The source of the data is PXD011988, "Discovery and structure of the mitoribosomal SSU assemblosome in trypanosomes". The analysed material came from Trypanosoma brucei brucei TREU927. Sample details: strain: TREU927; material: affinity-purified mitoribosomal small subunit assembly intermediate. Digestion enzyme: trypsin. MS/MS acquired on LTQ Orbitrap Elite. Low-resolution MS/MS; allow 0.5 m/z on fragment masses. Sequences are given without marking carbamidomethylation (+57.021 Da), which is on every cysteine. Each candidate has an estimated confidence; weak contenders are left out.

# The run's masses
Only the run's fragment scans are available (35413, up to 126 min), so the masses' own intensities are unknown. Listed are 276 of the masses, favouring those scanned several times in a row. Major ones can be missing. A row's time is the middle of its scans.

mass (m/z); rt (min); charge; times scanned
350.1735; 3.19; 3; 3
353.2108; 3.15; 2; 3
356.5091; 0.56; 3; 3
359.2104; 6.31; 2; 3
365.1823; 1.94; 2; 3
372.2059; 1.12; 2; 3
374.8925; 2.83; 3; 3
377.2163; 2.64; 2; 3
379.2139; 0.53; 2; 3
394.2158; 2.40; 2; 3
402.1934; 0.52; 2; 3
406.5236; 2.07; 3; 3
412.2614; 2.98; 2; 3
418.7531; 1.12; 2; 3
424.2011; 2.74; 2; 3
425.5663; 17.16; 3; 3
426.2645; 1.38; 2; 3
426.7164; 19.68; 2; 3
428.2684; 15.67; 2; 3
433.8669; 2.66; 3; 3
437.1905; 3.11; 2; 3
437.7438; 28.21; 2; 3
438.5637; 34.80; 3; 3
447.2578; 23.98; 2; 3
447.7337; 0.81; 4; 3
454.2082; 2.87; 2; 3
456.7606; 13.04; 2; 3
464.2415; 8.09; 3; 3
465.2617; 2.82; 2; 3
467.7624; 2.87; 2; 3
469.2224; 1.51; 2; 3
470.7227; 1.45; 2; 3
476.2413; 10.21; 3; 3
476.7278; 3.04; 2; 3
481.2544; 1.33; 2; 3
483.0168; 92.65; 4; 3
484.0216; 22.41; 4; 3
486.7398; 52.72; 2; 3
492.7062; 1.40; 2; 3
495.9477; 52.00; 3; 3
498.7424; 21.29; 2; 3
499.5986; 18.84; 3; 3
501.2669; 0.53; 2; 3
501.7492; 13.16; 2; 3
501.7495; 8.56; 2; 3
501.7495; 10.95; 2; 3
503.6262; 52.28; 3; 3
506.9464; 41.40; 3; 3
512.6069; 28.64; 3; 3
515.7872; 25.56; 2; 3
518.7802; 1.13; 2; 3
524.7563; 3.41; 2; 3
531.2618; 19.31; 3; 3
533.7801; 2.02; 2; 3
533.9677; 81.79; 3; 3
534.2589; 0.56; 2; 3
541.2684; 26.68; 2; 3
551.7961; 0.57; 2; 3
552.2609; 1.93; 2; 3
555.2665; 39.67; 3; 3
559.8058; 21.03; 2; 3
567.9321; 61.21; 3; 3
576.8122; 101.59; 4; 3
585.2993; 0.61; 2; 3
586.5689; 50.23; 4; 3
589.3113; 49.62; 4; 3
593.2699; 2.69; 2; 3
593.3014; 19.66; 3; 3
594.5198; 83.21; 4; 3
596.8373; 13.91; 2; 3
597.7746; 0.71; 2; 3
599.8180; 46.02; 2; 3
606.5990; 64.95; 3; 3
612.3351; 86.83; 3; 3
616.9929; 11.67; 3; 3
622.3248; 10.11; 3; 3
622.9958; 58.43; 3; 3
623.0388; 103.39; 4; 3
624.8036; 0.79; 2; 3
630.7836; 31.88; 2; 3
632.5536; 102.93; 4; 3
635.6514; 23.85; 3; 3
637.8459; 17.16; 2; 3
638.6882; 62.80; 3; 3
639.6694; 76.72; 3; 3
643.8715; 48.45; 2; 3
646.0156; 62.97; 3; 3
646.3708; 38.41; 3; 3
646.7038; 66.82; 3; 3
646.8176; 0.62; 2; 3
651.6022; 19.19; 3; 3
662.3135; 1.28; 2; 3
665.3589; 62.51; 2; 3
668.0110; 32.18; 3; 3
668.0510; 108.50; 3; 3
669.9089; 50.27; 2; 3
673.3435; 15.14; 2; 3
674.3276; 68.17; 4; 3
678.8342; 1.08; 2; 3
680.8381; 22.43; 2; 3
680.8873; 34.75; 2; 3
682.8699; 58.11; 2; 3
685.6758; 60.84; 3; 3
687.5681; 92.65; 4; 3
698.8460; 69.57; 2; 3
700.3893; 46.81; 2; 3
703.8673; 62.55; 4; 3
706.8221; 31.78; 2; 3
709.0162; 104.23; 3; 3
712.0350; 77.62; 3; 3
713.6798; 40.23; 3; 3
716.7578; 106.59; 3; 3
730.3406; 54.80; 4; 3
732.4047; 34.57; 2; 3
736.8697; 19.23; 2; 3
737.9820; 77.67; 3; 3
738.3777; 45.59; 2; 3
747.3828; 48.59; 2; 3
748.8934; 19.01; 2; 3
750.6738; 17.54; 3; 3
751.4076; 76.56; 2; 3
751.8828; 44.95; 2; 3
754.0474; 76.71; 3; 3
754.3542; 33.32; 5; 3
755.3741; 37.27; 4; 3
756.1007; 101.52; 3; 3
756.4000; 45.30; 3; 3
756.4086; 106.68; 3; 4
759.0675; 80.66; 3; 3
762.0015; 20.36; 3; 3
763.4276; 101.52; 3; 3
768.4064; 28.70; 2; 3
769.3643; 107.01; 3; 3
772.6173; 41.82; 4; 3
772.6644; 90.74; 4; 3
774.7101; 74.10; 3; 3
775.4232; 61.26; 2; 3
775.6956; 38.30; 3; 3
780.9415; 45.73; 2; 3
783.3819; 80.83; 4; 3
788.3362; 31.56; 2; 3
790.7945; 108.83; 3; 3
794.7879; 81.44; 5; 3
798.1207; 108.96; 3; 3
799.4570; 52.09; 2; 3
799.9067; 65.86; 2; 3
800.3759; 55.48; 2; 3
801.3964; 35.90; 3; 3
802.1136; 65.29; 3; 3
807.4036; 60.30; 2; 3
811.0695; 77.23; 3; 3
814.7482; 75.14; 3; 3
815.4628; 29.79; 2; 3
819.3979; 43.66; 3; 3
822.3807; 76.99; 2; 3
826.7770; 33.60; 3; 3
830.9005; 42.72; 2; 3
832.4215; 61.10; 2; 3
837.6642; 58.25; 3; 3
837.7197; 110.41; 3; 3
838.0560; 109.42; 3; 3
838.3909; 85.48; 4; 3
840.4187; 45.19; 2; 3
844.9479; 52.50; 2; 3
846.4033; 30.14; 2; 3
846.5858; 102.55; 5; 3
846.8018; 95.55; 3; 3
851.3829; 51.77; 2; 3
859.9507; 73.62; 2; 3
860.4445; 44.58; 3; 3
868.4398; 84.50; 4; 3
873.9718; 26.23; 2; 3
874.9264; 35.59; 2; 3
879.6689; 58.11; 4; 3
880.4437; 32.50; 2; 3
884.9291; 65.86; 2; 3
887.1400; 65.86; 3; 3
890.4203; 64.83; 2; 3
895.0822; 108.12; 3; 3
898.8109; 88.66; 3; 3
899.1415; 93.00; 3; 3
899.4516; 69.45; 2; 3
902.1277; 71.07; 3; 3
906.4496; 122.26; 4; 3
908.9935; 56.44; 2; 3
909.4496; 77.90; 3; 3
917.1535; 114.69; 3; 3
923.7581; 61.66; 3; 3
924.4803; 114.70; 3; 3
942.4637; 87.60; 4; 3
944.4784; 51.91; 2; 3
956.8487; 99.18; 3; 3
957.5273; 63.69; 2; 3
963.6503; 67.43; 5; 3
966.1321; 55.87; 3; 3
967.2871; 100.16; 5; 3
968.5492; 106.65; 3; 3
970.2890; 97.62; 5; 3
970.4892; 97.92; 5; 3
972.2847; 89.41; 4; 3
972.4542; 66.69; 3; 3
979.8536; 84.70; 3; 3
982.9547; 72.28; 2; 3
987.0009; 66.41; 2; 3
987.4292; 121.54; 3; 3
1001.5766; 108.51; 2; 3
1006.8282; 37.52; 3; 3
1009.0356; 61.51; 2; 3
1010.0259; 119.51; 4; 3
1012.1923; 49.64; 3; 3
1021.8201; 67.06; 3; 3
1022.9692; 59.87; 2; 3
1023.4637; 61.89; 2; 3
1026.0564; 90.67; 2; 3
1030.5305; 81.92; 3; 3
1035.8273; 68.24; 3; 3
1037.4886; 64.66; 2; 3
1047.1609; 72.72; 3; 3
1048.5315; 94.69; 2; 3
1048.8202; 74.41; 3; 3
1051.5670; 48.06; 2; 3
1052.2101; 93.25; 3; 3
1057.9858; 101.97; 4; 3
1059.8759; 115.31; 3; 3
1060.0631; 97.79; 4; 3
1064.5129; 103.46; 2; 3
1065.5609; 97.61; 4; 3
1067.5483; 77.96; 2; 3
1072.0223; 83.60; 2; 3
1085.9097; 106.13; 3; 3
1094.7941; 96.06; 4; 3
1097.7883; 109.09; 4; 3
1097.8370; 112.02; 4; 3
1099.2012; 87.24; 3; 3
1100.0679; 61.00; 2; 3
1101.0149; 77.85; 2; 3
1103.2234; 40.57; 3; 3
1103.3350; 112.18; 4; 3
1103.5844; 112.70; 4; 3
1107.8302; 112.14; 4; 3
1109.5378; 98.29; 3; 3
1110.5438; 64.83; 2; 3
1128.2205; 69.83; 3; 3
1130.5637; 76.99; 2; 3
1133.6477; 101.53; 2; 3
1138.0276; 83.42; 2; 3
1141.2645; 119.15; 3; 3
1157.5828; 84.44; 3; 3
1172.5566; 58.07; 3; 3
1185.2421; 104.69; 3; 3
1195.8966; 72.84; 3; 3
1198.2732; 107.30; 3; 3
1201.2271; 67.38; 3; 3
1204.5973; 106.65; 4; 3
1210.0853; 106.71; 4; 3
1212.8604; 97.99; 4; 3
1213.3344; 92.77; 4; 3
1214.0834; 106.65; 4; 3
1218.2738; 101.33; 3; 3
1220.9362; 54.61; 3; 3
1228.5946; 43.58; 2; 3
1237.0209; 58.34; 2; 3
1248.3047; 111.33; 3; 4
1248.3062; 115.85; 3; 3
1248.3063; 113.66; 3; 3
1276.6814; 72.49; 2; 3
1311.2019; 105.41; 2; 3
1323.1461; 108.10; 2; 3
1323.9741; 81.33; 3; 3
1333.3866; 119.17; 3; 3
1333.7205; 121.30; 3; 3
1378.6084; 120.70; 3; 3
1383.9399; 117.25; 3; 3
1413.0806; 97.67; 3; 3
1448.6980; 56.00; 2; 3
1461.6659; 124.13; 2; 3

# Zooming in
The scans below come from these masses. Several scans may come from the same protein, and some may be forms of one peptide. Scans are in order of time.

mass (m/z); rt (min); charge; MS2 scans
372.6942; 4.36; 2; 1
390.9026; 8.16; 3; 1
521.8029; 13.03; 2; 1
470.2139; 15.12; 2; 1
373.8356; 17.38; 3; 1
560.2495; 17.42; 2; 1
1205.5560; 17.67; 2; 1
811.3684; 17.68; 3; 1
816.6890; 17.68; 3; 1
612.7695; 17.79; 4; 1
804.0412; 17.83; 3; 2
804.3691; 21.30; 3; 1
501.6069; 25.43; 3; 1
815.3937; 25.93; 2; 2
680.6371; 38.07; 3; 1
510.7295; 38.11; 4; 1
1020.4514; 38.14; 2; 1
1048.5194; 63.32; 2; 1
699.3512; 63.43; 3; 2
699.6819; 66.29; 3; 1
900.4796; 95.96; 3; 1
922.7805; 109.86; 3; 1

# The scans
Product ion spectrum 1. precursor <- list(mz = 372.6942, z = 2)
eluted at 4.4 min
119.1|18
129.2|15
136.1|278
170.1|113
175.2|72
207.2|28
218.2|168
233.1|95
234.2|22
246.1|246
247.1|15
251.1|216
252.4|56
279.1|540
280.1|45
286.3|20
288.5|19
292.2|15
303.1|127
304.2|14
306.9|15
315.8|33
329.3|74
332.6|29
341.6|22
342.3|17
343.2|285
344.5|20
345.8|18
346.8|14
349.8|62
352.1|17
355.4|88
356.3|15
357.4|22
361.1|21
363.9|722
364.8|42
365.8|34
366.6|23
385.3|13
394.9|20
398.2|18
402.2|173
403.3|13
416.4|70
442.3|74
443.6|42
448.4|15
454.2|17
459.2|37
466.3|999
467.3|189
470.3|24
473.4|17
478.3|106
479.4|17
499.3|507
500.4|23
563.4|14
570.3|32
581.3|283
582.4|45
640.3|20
Matches:
1. NMGVAPR: 0.99
Source protein: Uncharacterized protein (Tb05.30H13.670, Q57VB2)
What each peak is: y(1) (175.2), a(2) (218.2), b(2) (246.1), b(3) (303.1), y(6) 2+ (315.8), y(3) (343.2), p-H2O 2+ (363.9), b(4) (402.2), b(4) isotope (403.3), y(4) (442.3), y(5) (499.3), y(5) isotope (500.4), b(6) (570.3)

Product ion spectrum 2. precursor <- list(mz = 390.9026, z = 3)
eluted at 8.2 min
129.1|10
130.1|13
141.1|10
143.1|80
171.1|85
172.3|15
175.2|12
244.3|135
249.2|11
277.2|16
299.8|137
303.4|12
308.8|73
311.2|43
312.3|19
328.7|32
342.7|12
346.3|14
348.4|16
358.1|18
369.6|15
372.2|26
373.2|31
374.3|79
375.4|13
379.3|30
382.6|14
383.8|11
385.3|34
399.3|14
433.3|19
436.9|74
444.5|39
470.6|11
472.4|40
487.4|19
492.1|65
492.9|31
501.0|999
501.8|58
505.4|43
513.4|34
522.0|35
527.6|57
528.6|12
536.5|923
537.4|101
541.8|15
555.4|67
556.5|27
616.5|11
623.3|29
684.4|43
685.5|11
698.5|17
Matches:
1. VALRDELARK: 0.99
Source protein: Uncharacterized protein (Tb05.30H13.670, Q57VB2)
What each peak is: a(2) (143.1), b(2) (171.1), y(4) 2+ (244.3), y(5)-H2O 2+ (299.8), y(5) 2+ (308.8), y(3) (374.3), y(3) isotope (375.4), y(7) 2+ (444.5), y(8) 2+ (501.0), y(9) 2+ (536.5), b(5) (555.4), b(5) isotope (556.5), b(6) (684.4), b(6) isotope (685.5)

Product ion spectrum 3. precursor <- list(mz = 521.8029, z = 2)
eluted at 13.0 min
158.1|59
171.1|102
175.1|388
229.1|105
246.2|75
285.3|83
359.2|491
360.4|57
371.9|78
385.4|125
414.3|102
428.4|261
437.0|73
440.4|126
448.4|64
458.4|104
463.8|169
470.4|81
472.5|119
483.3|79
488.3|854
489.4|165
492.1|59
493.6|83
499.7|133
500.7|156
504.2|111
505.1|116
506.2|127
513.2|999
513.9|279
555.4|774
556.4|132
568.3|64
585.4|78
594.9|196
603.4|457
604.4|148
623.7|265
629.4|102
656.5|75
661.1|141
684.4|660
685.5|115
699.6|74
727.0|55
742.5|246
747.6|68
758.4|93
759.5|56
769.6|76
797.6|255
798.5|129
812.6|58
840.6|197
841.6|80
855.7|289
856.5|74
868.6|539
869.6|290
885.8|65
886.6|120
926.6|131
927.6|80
Compared with scan 2, the neutral mass is about 128.09 Da lighter. Shared peaks include scan 2's b(2), b(5) and b(6). Shifted by that mass, divided by the ion's charge: scan 2's y(3) to 246.2 (y(2) here), y(8) 2+ to 437.0 (y(7) 2+ here), y(9) 2+ to 472.5 (y(8) 2+ here).
Matches:
1. VALRDELAR: 0.99
Source protein: Uncharacterized protein (Tb05.30H13.670, Q57VB2)
What each peak is: y(1)-NH3 (158.1), b(2) (171.1), y(1) (175.1), y(2)-NH3 (229.1), y(2) (246.2), y(3) (359.2), y(3) isotope (360.4), y(7) 2+ (437.0), b(4) (440.4), y(8) 2+ (472.5), y(4) (488.3), y(4) isotope (489.4), p-H2O 2+ (513.2), b(5) (555.4), b(5) isotope (556.4), y(5)-H2O (585.4), y(5) (603.4), y(5) isotope (604.4), b(6) (684.4), b(6) isotope (685.5), a(7) (769.6), b(7) (797.6), b(7) isotope (798.5), b(8) (868.6), b(8) isotope (869.6)

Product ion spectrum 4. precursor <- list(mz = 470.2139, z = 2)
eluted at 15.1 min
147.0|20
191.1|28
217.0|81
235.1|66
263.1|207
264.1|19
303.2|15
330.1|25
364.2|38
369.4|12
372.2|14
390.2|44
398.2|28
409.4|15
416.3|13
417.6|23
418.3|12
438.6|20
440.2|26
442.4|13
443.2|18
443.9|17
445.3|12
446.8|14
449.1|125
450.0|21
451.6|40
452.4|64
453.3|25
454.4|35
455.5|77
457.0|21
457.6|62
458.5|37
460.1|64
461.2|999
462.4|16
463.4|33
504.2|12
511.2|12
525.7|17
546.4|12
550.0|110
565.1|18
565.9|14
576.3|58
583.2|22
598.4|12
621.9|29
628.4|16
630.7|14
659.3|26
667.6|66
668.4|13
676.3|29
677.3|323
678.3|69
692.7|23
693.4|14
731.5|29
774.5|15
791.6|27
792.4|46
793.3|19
Matches:
1. FDTWNEK: 0.99
Source protein: Uncharacterized protein (Tb05.30H13.670, Q57VB2)
What each peak is: y(1) (147.0), a(2) (235.1), b(2) (263.1), b(3) (364.2), y(3) (390.2), p-H2O 2+ (461.2), b(4) (550.0), y(4) (576.3), y(5)-H2O (659.3), y(5) (677.3), y(5) isotope (678.3), y(6) (792.4)

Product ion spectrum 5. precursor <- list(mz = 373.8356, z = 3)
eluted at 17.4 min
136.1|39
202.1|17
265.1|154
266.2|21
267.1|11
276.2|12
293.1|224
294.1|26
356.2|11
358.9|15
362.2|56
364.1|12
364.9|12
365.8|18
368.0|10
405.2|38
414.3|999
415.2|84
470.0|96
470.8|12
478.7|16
Matches:
1. YEPWEHMK: 0.99
Source protein: Uncharacterized protein (Tb05.30H13.670, Q57VB2)
What each peak is: a(2) (265.1), b(2) (293.1), a(3) (362.2), y(6)-H2O 2+ (405.2), y(6) 2+ (414.3), y(7)-H2O 2+ or y(7)-NH3 2+ (470.0)

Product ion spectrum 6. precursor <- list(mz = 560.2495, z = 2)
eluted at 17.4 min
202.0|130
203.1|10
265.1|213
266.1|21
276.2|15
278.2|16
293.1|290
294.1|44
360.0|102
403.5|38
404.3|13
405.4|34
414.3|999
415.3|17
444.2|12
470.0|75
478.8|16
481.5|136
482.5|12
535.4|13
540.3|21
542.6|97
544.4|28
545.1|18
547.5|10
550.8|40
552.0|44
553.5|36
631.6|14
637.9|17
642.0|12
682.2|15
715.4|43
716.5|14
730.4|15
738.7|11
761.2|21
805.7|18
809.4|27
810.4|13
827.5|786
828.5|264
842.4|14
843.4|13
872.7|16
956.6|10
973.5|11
Matches:
1. YEPWEHMK: 0.99
Source protein: Uncharacterized protein (Tb05.30H13.670, Q57VB2)
What each peak is: a(2) (265.1), b(2) (293.1), y(6)-H2O 2+ (405.4), y(6) 2+ (414.3), y(7)-H2O 2+ (470.0), y(4) (544.4), y(6)-H2O (809.4), y(6) (827.5), y(6) isotope (828.5)

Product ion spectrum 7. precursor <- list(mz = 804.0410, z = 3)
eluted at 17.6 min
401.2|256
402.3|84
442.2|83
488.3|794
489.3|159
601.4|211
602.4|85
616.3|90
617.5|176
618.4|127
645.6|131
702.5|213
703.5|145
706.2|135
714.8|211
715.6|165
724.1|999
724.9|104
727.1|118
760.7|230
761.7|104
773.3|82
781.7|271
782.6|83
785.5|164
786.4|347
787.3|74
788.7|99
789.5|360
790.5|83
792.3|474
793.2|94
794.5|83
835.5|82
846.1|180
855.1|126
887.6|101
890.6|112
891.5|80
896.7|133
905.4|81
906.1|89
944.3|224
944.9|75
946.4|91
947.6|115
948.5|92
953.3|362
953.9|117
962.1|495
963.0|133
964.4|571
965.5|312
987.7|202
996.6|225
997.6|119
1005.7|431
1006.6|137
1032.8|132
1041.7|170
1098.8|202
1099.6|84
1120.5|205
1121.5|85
Matches:
1. TLNPHNASEPTQDDTSTLSPER: 0.99
Source protein: Uncharacterized protein (Tb05.30H13.670, Q57VB2)
What each peak is: y(3) (401.2), y(3) isotope (402.3), y(4) (488.3), y(4) isotope (489.3), y(5) (601.4), y(5) isotope (602.4), y(6) (702.5), y(13) 2+ (724.1), y(14) 2+ (788.7), y(7) (789.5), y(7) isotope (790.5), b(8) (835.5), b(16) 2+ (855.1), y(8) (890.6), y(8) isotope (891.5), b(17) 2+ (905.4), b(9)-H2O (946.4), b(18) 2+ (962.1), b(9) (964.4), b(9) isotope (965.5), b(19)-H2O 2+ (996.6), b(19) 2+ (1005.7), y(19) 2+ (1041.7), y(20) 2+ (1098.8), y(10) (1120.5), y(10) isotope (1121.5)

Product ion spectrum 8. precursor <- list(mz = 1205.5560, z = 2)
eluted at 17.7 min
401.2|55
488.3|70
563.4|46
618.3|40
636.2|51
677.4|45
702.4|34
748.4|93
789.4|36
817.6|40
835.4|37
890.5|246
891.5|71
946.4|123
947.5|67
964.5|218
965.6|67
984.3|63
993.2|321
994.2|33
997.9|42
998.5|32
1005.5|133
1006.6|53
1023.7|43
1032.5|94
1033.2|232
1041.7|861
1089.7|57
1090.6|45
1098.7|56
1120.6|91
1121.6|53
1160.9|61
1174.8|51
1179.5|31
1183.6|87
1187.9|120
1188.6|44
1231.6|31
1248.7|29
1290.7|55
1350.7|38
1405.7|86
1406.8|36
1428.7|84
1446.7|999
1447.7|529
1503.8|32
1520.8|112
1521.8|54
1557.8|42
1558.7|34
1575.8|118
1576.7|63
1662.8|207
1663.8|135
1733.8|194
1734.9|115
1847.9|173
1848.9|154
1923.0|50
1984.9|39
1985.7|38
The same neutral mass as scan 7, in a different charge state and at about the same time. The peaks in common include scan 7's y(3), y(4), y(6), y(7), y(8), y(10), y(19) 2+ and y(20) 2+.
Matches:
1. TLNPHNASEPTQDDTSTLSPER: 0.99
Source protein: Uncharacterized protein (Tb05.30H13.670, Q57VB2)
What each peak is: y(3) (401.2), y(4) (488.3), b(5) (563.4), b(6) (677.4), y(6) (702.4), b(7) (748.4), y(7) (789.4), b(8)-H2O (817.6), b(8) (835.4), y(8) (890.5), y(8) isotope (891.5), b(9)-H2O (946.4), b(9) (964.5), b(9) isotope (965.6), y(18) 2+ (993.2), y(9) (1005.5), y(9) isotope (1006.6), y(19)-H2O 2+ (1032.5), y(19) 2+ (1041.7), y(20) 2+ (1098.7), y(10) (1120.6), y(10) isotope (1121.6), y(11)-NH3 (1231.6), y(11) (1248.7), b(12) (1290.7), b(13) (1405.7), b(13) isotope (1406.8), y(13)-H2O (1428.7), y(13) (1446.7), y(13) isotope (1447.7), b(14)-NH3 (1503.8), b(14) (1520.8), b(14) isotope (1521.8), y(14)-H2O (1557.8), y(14) (1575.8), y(14) isotope (1576.7), y(15) (1662.8), y(15) isotope (1663.8), y(16) (1733.8), y(16) isotope (1734.9), y(17) (1847.9), y(17) isotope (1848.9), b(18) (1923.0), y(18) (1984.9), y(18) isotope (1985.7)

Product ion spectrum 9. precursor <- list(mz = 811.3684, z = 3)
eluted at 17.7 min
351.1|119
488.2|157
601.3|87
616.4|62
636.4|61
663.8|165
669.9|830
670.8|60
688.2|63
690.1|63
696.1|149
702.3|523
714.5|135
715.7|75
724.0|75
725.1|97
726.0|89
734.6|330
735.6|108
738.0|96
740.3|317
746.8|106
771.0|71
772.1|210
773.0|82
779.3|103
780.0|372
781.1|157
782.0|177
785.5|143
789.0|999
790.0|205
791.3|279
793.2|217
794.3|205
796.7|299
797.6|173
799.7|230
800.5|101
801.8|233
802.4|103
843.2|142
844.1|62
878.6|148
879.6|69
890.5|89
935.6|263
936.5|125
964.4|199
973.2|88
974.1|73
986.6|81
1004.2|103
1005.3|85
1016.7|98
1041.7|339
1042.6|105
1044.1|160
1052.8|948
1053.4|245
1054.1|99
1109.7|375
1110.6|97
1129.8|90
Relative to scan 7, this peptide measures about 21.98 Da heavier. The peaks in common include that scan's y(4), y(5), y(6), y(7), y(8) and y(13) 2+. Shifted by that mass, divided by the ion's charge: that scan's b(18) 2+ to 973.2, b(19) 2+ to 1016.7, y(14) 2+ to 799.7, y(19) 2+ to 1052.8, y(20) 2+ to 1109.7.
Matches:
1. TLNPHNASEPTQDDTSTLSPER, carrying a sodium ion in place of a proton (+21.982 Da) at an undetermined site: 0.90
Source protein: Uncharacterized protein (Tb05.30H13.670, Q57VB2)
What each peak is: y(4) (488.2), y(5) (601.3), y(18) 3+ (669.9), y(6) (702.3), b(13) 2+ (714.5), y(13) 2+ (724.0), y(20) 3+ (740.3), y(7) (789.0), y(7) isotope (790.0), y(14) 2+ (799.7), y(15) 2+ (843.2), y(16) 2+ (878.6), y(8) (890.5), y(17) 2+ (935.6), b(18) 2+ (973.2), y(18) 2+ (1004.2), b(19) 2+ (1016.7), y(19) 2+ (1052.8), y(20) 2+ (1109.7), b(21) 2+ (1129.8)

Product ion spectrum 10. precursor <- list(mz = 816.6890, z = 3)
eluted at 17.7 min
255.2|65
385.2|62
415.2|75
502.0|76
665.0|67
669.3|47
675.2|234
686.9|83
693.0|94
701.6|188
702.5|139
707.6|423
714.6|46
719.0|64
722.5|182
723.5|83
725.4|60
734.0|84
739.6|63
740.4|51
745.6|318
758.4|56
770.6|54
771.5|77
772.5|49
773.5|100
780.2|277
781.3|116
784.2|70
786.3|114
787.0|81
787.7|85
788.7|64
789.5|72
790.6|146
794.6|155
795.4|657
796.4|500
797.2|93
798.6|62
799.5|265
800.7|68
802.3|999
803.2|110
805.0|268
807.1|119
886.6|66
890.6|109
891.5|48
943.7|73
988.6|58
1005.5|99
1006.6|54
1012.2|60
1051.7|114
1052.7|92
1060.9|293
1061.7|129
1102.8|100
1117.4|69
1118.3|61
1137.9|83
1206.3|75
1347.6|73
Relative to scan 7, the neutral mass is about 37.94 Da heavier. The peaks in common include scan 7's y(7) and y(8). Shifted by that mass, divided by the ion's charge: that scan's y(19) 2+ to 1060.9, y(20) 2+ to 1117.4.
Matches:
1. TLNPHNASEPTQDDTSTLSPER and a calcium ion in place of two protons (+37.947 Da), position not fixed by the fragments: 0.90
Source protein: Uncharacterized protein (Tb05.30H13.670, Q57VB2)
What each peak is: b(9) 2+ (502.0), b(12) 2+ (665.0), y(18) 3+ or y(12) 2+ (675.2), y(19) 3+ (707.6), b(13) 2+ (722.5), y(20) 3+ (745.6), b(14) 2+ (780.2), y(7) (789.5), y(14)-H2O 2+ (798.6), y(16) 2+ (886.6), y(8) (890.6), y(8) isotope (891.5), y(17) 2+ (943.7), y(9)-NH3 (988.6), y(9) (1005.5), y(9) isotope (1006.6), y(18) 2+ (1012.2), y(19)-H2O 2+ (1051.7), y(19) 2+ (1060.9), y(20) 2+ (1117.4), b(21) 2+ (1137.9)

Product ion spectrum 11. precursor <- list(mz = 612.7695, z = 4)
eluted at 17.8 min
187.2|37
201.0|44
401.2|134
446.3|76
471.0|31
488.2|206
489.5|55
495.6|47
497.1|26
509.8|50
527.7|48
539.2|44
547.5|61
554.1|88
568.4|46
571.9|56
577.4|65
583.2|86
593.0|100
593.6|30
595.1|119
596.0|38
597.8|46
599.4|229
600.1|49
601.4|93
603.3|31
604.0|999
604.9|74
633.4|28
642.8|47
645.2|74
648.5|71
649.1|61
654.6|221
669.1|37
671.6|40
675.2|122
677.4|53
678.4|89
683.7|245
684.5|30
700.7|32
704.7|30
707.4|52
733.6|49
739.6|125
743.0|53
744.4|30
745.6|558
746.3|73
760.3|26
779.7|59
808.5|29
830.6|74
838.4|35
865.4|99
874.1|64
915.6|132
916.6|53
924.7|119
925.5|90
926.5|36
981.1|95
Matches:
1. TLNPHNASEPTQDDTSTLSPER + a calcium ion in place of two protons (+37.947 Da) (site open): 0.40
2. other: 0.60
Source protein: Uncharacterized protein (Tb05.30H13.670, Q57VB2), if the peptide is right
What each peak is: a(2) (187.2), y(3) (401.2), y(4) (488.2), y(5) (601.4), y(12) 2+ or y(18) 3+ (675.2), b(6) (677.4), y(20) 3+ (745.6), b(15) 2+ (830.6), b(17)-H2O 2+ (915.6), b(17) 2+ (924.7), b(18) 2+ (981.1)

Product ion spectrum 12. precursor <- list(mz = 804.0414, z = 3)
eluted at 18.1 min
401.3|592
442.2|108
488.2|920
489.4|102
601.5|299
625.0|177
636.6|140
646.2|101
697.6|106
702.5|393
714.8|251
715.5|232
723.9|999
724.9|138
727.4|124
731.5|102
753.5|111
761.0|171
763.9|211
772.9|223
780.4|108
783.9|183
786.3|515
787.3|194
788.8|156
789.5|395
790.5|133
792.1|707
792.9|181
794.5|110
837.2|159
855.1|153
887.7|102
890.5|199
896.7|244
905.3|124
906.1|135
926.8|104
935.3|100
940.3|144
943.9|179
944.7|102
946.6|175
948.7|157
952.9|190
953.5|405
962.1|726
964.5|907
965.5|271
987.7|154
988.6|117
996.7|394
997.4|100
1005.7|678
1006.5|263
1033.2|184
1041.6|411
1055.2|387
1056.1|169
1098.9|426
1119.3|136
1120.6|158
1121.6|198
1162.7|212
The same precursor as scan 7. The peaks in common include that scan's y(6), y(7), y(8), y(10), y(13) 2+, y(14) 2+, y(19) 2+ and y(20) 2+.
Matches:
1. TLNPHNASEPTQDDTSTLSPER: 0.99
Source protein: Uncharacterized protein (Tb05.30H13.670, Q57VB2)
What each peak is: y(3) (401.3), y(4) (488.2), y(4) isotope (489.4), y(5) (601.5), y(11) 2+ (625.0), b(12) 2+ (646.2), y(6) (702.5), y(13) 2+ (723.9), b(14) 2+ (761.0), y(14) 2+ (788.8), y(7) (789.5), y(7) isotope (790.5), b(16) 2+ (855.1), y(8) (890.5), b(18) 2+ (962.1), b(9) (964.5), b(9) isotope (965.5), b(19)-H2O 2+ (996.7), y(9) or b(19) 2+ (1005.7), y(19) 2+ (1041.6), y(20) 2+ (1098.9), y(10) (1120.6), b(11) (1162.7)

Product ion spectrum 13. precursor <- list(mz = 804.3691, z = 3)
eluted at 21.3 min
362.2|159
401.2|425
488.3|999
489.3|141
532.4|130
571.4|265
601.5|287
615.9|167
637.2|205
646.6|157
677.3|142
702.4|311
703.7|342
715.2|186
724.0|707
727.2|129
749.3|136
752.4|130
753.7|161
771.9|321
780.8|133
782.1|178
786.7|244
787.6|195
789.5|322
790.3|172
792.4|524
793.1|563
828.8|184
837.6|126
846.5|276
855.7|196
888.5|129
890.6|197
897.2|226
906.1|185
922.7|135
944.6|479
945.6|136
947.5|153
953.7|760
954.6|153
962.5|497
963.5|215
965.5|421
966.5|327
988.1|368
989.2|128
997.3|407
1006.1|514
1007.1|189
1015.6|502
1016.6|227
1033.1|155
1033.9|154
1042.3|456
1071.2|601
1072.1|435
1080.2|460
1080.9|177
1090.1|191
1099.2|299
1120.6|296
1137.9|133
Compared with scan 12, the neutral mass is about 0.98 Da heavier. Recurring here: that scan's y(4), y(5), y(6), y(7), y(8), y(10), y(13) 2+ and y(20) 2+.
Matches:
1. TLNPHN(deam)ASEPTQDDTSTLSPER: 0.55
2. TLN(deam)PHNASEPTQDDTSTLSPER: 0.35
These differ only in where the modification sits.
Source protein: Uncharacterized protein (Tb05.30H13.670, Q57VB2)
What each peak is, taking the likeliest candidate: y(3) (401.2), y(4) (488.3), y(4) isotope (489.3), y(5) (601.5), b(12) 2+ (646.6), y(6) (702.4), b(13) 2+ (703.7), y(13) 2+ (724.0), b(7) (749.3), b(14)-H2O 2+ (752.4), y(7) (789.5), y(7) isotope (790.3), b(16)-H2O 2+ (846.5), b(16) 2+ (855.7), y(8) (890.6), b(17) 2+ (906.1), b(9)-H2O (947.5), b(18)-H2O 2+ (953.7), b(18) 2+ (962.5), b(9) (965.5), b(9) isotope (966.5), b(19) 2+ (1006.1), y(19) 2+ (1042.3), y(20) 2+ (1099.2), y(10) (1120.6)

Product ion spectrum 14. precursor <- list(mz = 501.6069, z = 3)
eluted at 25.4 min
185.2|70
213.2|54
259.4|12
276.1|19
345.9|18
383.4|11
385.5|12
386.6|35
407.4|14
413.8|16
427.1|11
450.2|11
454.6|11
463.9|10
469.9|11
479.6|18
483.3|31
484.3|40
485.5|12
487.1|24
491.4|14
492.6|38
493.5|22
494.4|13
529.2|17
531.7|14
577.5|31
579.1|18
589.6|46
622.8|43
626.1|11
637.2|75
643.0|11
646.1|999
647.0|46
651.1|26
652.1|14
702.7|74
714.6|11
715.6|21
Matches:
1. VLLDRDTLTEAEK: 0.99
Source protein: MICOS complex subunit MIC10 (Tb10.70.6330, Q38C83)
What each peak is: a(2) (185.2), b(2) (213.2), y(5) (577.5), y(10) 2+ (589.6), y(11) 2+ (646.1), y(12) 2+ (702.7)

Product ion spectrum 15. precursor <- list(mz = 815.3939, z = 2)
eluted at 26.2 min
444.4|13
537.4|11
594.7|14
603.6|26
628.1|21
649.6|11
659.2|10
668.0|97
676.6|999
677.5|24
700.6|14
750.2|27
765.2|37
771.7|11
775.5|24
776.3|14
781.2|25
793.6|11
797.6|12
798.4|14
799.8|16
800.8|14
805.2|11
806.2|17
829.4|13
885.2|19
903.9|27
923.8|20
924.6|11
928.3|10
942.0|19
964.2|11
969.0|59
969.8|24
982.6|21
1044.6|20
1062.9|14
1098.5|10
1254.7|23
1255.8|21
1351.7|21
Matches:
1. MFPPINHNFQQEK: 0.99
Source protein: Uncharacterized protein (Tb05.30H13.670, Q57VB2)
What each peak is: y(10) 2+ (628.1), y(11) 2+ (676.6), y(12) 2+ (750.2), y(6)-H2O (775.5), y(8) (1044.6), y(10) (1254.7), y(10) isotope (1255.8), y(11) (1351.7)

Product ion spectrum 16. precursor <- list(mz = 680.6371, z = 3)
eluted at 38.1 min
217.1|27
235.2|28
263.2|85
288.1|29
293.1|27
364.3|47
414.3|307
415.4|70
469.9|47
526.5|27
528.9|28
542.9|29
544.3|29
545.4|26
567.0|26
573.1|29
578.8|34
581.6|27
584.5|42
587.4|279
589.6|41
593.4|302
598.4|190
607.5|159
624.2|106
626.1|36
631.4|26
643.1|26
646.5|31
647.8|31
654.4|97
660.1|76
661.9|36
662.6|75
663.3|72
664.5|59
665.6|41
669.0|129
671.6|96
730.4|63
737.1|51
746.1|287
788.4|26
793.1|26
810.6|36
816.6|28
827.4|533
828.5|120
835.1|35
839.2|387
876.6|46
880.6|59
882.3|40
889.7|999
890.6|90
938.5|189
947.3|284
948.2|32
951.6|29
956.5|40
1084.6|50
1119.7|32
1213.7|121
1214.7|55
Against scan 6, the neutral mass is about 920.41 Da heavier. Recurring here: scan 6's y(4), y(6) and y(6) 2+. Shifted by that mass: scan 6's b(2) to 1213.7 (b(9) here).
Matches:
1. FDTWNEKYEPWEHMK: 0.99
Source protein: Uncharacterized protein (Tb05.30H13.670, Q57VB2)
What each peak is: a(2) (235.2), b(2) (263.2), b(3) (364.3), y(6) 2+ (414.3), b(8) 2+ (542.9), y(4) (544.3), y(13)-H2O 3+ (587.4), y(13) 3+ (593.4), b(9)-H2O 2+ (598.4), b(9) 2+ (607.5), y(9) 2+ (624.2), y(5) (730.4), y(11) 2+ (746.1), y(6) (827.4), y(6) isotope (828.5), y(12) 2+ (839.2), y(13) 2+ (889.7), y(14) 2+ (947.3), y(7) (956.5), b(8) (1084.6), y(8) (1119.7), b(9) (1213.7), b(9) isotope (1214.7)

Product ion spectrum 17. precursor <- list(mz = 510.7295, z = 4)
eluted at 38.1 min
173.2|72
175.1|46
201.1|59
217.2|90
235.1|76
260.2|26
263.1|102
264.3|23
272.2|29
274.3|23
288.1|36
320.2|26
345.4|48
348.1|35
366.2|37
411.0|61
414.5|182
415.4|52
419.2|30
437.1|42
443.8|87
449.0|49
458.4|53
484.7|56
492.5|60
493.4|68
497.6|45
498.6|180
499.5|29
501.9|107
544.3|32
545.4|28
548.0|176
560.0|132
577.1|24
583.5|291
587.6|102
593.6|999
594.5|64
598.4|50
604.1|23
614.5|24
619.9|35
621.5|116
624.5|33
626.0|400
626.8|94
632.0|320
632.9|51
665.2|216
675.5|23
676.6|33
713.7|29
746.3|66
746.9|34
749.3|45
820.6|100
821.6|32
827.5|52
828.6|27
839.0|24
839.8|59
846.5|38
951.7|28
Same neutral mass as scan 16, at another charge and at about the same time. Shared peaks include scan 16's b(2), y(4), y(6), y(6) 2+, y(9) 2+, y(12) 2+ and y(13) 3+.
Matches:
1. FDTWNEKYEPWEHMK: 0.98
Source protein: Uncharacterized protein (Tb05.30H13.670, Q57VB2)
What each peak is: a(2) (235.1), y(2)-H2O (260.2), b(2) (263.1), y(6) 2+ (414.5), y(4) (544.3), y(12) 3+ or y(8) 2+ (560.0), y(13) 3+ (593.6), y(9) 2+ (624.5), y(14) 3+ or b(14) 3+ (632.0), y(6) (827.5), y(6) isotope (828.6), y(12) 2+ (839.0)

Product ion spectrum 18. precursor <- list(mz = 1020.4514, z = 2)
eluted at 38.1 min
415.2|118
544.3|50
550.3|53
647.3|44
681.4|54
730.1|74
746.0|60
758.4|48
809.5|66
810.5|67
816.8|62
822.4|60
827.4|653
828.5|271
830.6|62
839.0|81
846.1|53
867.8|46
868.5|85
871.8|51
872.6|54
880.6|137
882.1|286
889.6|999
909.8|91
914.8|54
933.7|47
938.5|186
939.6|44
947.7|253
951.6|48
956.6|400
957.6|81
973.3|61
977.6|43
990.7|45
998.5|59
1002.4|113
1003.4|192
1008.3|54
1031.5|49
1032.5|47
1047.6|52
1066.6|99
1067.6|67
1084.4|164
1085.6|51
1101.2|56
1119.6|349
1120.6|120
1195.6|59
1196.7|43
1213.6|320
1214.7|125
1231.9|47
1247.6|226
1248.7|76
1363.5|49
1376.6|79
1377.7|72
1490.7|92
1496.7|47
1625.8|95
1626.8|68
Same neutral mass as scan 17, at another charge and at about the same time. Shared peaks include that scan's y(4), y(6) and y(12) 2+.
Matches:
1. FDTWNEKYEPWEHMK: 0.99
Source protein: Uncharacterized protein (Tb05.30H13.670, Q57VB2)
What each peak is: y(3) (415.2), y(4) (544.3), b(4) (550.3), b(5)-NH3 (647.3), y(11) 2+ (746.0), y(6)-H2O (809.5), y(6)-NH3 (810.5), y(6) (827.4), y(6) isotope (828.5), y(12) 2+ (839.0), y(13)-H2O 2+ (880.6), b(13) 2+ (882.1), y(13) 2+ (889.6), y(7) (956.6), y(7) isotope (957.6), b(8)-H2O (1066.6), b(8) (1084.4), b(8) isotope (1085.6), y(8) (1119.6), y(8) isotope (1120.6), b(9)-H2O (1195.6), b(9) (1213.6), b(9) isotope (1214.7), y(9) (1247.6), y(9) isotope (1248.7), y(10) (1376.6), y(10) isotope (1377.7), y(11) (1490.7), b(11) (1496.7), b(12) (1625.8), b(12) isotope (1626.8)

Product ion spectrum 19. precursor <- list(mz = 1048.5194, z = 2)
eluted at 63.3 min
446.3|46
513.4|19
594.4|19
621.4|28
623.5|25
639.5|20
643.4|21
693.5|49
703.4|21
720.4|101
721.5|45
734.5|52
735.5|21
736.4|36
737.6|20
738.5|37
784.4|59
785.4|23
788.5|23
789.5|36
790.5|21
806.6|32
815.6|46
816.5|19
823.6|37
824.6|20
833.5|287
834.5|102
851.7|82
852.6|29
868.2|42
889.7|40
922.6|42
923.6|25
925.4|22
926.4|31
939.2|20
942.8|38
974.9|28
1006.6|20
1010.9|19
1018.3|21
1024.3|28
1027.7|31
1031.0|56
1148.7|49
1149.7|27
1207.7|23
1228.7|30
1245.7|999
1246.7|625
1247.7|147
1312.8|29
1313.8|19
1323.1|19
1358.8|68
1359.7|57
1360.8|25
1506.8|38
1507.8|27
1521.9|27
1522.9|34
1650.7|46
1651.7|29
Matches:
1. LVGTGFYIPPEWYNHFR: 0.99
Source protein: Uncharacterized protein (Tb05.30H13.670, Q57VB2)
What each peak is: y(9) 2+ (623.5), b(7)-H2O (720.4), b(7)-H2O isotope (721.5), y(5) (736.4), b(7) (738.5), a(8) (823.6), b(8)-H2O (833.5), b(8)-H2O isotope (834.5), b(8) (851.7), b(8) isotope (852.6), y(6) (922.6), y(6) isotope (923.6), b(10)-H2O (1027.7), y(8) (1148.7), y(8) isotope (1149.7), y(9)-NH3 (1228.7), y(9) (1245.7), y(9) isotope (1246.7), y(10) (1358.8), y(10) isotope (1359.7), b(12) (1360.8), y(11) (1521.9)

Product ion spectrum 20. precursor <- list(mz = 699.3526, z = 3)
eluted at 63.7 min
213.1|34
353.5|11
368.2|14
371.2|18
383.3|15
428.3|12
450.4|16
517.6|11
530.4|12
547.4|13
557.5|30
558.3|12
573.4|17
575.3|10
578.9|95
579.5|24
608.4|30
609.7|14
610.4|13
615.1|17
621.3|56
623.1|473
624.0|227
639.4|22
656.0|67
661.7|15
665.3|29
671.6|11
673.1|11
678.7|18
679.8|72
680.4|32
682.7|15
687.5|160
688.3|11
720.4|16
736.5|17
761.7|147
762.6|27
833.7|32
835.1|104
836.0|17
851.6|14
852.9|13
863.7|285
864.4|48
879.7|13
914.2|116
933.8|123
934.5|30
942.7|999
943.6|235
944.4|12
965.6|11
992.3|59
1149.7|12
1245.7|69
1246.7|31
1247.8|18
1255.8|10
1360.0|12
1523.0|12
Matches:
1. LVGTGFYIPPEWYNHFR: 0.99
Source protein: Uncharacterized protein (Tb05.30H13.670, Q57VB2)
What each peak is: b(2) (213.1), b(11)-H2O 2+ (578.9), y(9) 2+ (623.1), y(10) 2+ (679.8), y(11) 2+ (761.7), y(12) 2+ (835.1), y(13) 2+ (863.7), y(14) 2+ (914.2), y(15)-H2O 2+ or y(15)-NH3 2+ (933.8), y(15) 2+ (942.7), y(16) 2+ (992.3), y(9) (1245.7), y(9) isotope (1246.7)

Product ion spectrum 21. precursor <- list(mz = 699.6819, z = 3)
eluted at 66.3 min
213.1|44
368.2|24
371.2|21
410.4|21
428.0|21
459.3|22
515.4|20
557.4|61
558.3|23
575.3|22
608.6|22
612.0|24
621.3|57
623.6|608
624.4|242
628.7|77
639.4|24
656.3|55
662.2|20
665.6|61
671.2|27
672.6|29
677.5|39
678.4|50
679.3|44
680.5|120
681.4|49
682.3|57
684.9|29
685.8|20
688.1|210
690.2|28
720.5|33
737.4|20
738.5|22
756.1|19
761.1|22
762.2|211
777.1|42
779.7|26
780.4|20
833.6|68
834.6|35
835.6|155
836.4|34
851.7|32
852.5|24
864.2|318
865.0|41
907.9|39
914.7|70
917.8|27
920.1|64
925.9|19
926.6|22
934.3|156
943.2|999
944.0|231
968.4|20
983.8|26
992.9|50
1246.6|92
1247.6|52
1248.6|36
Against scan 20, this peptide measures about 0.99 Da heavier. The peaks in common include scan 20's b(2), y(9) 2+, y(11) 2+ and y(15) 2+.
Matches:
1. LVGTGFYIPPEWYN(deam)HFR: 0.95
Source protein: Uncharacterized protein (Tb05.30H13.670, Q57VB2)
What each peak is: b(2) (213.1), b(4) (371.2), y(3) (459.3), y(9) 2+ (623.6), y(10) 2+ (680.5), y(5) (737.4), b(7) (738.5), y(11) 2+ (762.2), y(12) 2+ (835.6), y(13) 2+ (864.2), y(15)-H2O 2+ or y(15)-NH3 2+ (934.3), y(15) 2+ (943.2), y(9) (1246.6), y(9) isotope (1247.6)

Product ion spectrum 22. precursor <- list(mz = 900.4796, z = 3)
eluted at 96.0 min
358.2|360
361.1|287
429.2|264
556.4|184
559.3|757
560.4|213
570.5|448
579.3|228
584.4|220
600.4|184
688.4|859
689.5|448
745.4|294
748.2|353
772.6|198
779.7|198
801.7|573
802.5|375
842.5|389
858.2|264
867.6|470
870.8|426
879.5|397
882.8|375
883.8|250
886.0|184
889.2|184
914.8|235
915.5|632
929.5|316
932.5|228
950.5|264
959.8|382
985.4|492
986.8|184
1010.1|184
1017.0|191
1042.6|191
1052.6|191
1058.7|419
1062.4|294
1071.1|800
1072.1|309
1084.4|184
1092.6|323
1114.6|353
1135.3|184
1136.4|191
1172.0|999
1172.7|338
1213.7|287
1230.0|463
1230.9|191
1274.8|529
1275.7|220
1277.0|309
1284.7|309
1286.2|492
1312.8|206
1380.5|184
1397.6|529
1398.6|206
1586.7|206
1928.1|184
Matches: unassigned

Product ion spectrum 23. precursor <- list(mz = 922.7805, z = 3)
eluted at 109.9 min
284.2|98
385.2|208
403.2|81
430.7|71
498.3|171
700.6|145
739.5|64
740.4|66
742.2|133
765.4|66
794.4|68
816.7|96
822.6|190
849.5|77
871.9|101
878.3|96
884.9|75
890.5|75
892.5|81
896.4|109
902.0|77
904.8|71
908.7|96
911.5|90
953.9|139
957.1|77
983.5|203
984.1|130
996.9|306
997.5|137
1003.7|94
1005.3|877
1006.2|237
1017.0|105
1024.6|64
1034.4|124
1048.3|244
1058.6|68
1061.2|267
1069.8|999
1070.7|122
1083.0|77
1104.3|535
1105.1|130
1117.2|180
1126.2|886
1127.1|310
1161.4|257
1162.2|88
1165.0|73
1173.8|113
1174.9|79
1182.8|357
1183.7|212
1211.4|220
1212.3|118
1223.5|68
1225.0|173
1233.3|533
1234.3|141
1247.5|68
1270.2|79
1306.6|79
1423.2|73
Matches: unassigned

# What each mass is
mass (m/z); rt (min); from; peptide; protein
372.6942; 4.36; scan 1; NMGVAPR; Tb05.30H13.670
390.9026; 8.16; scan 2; VALRDELARK; Tb05.30H13.670
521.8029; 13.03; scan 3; VALRDELAR; Tb05.30H13.670
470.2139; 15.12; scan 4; FDTWNEK; Tb05.30H13.670
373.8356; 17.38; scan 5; YEPWEHMK; Tb05.30H13.670
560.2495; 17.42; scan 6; YEPWEHMK; Tb05.30H13.670
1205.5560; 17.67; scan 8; TLNPHNASEPTQDDTSTLSPER; Tb05.30H13.670
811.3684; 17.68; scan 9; TLNPHNASEPTQDDTSTLSPER with a sodium ion in place of a proton (+21.982 Da); the site is not settled; Tb05.30H13.670
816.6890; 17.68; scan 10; TLNPHNASEPTQDDTSTLSPER, carrying a calcium ion in place of two protons (+37.947 Da) at an undetermined site; Tb05.30H13.670
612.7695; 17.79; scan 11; TLNPHNASEPTQDDTSTLSPER, carrying a calcium ion in place of two protons (+37.947 Da) at an undetermined site (only a guess); Tb05.30H13.670, if the peptide is right
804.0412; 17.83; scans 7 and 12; TLNPHNASEPTQDDTSTLSPER; Tb05.30H13.670
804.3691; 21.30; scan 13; TLNPHN(deam)ASEPTQDDTSTLSPER (site uncertain); Tb05.30H13.670
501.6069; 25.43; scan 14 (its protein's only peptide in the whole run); VLLDRDTLTEAEK; MICOS complex subunit MIC10 (Q38C83) (rests on one peptide)
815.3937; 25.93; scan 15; MFPPINHNFQQEK; Tb05.30H13.670
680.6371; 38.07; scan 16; FDTWNEKYEPWEHMK; Tb05.30H13.670
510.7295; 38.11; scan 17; FDTWNEKYEPWEHMK; Tb05.30H13.670
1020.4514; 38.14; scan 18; FDTWNEKYEPWEHMK; Tb05.30H13.670
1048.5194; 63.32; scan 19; LVGTGFYIPPEWYNHFR; Tb05.30H13.670
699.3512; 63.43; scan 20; LVGTGFYIPPEWYNHFR; Tb05.30H13.670
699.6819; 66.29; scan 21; LVGTGFYIPPEWYN(deam)HFR; Tb05.30H13.670
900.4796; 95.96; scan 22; not assigned; -
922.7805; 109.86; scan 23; not assigned; -

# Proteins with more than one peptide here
- Scans 1, 2, 3, 4, 5, 6, 7, 8, 9, 10, 12, 13, 15, 16, 17, 18, 19, 20 and 21: 9 peptides of Uncharacterized protein (Tb05.30H13.670, Q57VB2). These scans cover residues 14-35 and 40-101 of its 312 residues. Scan 11 may belong here too.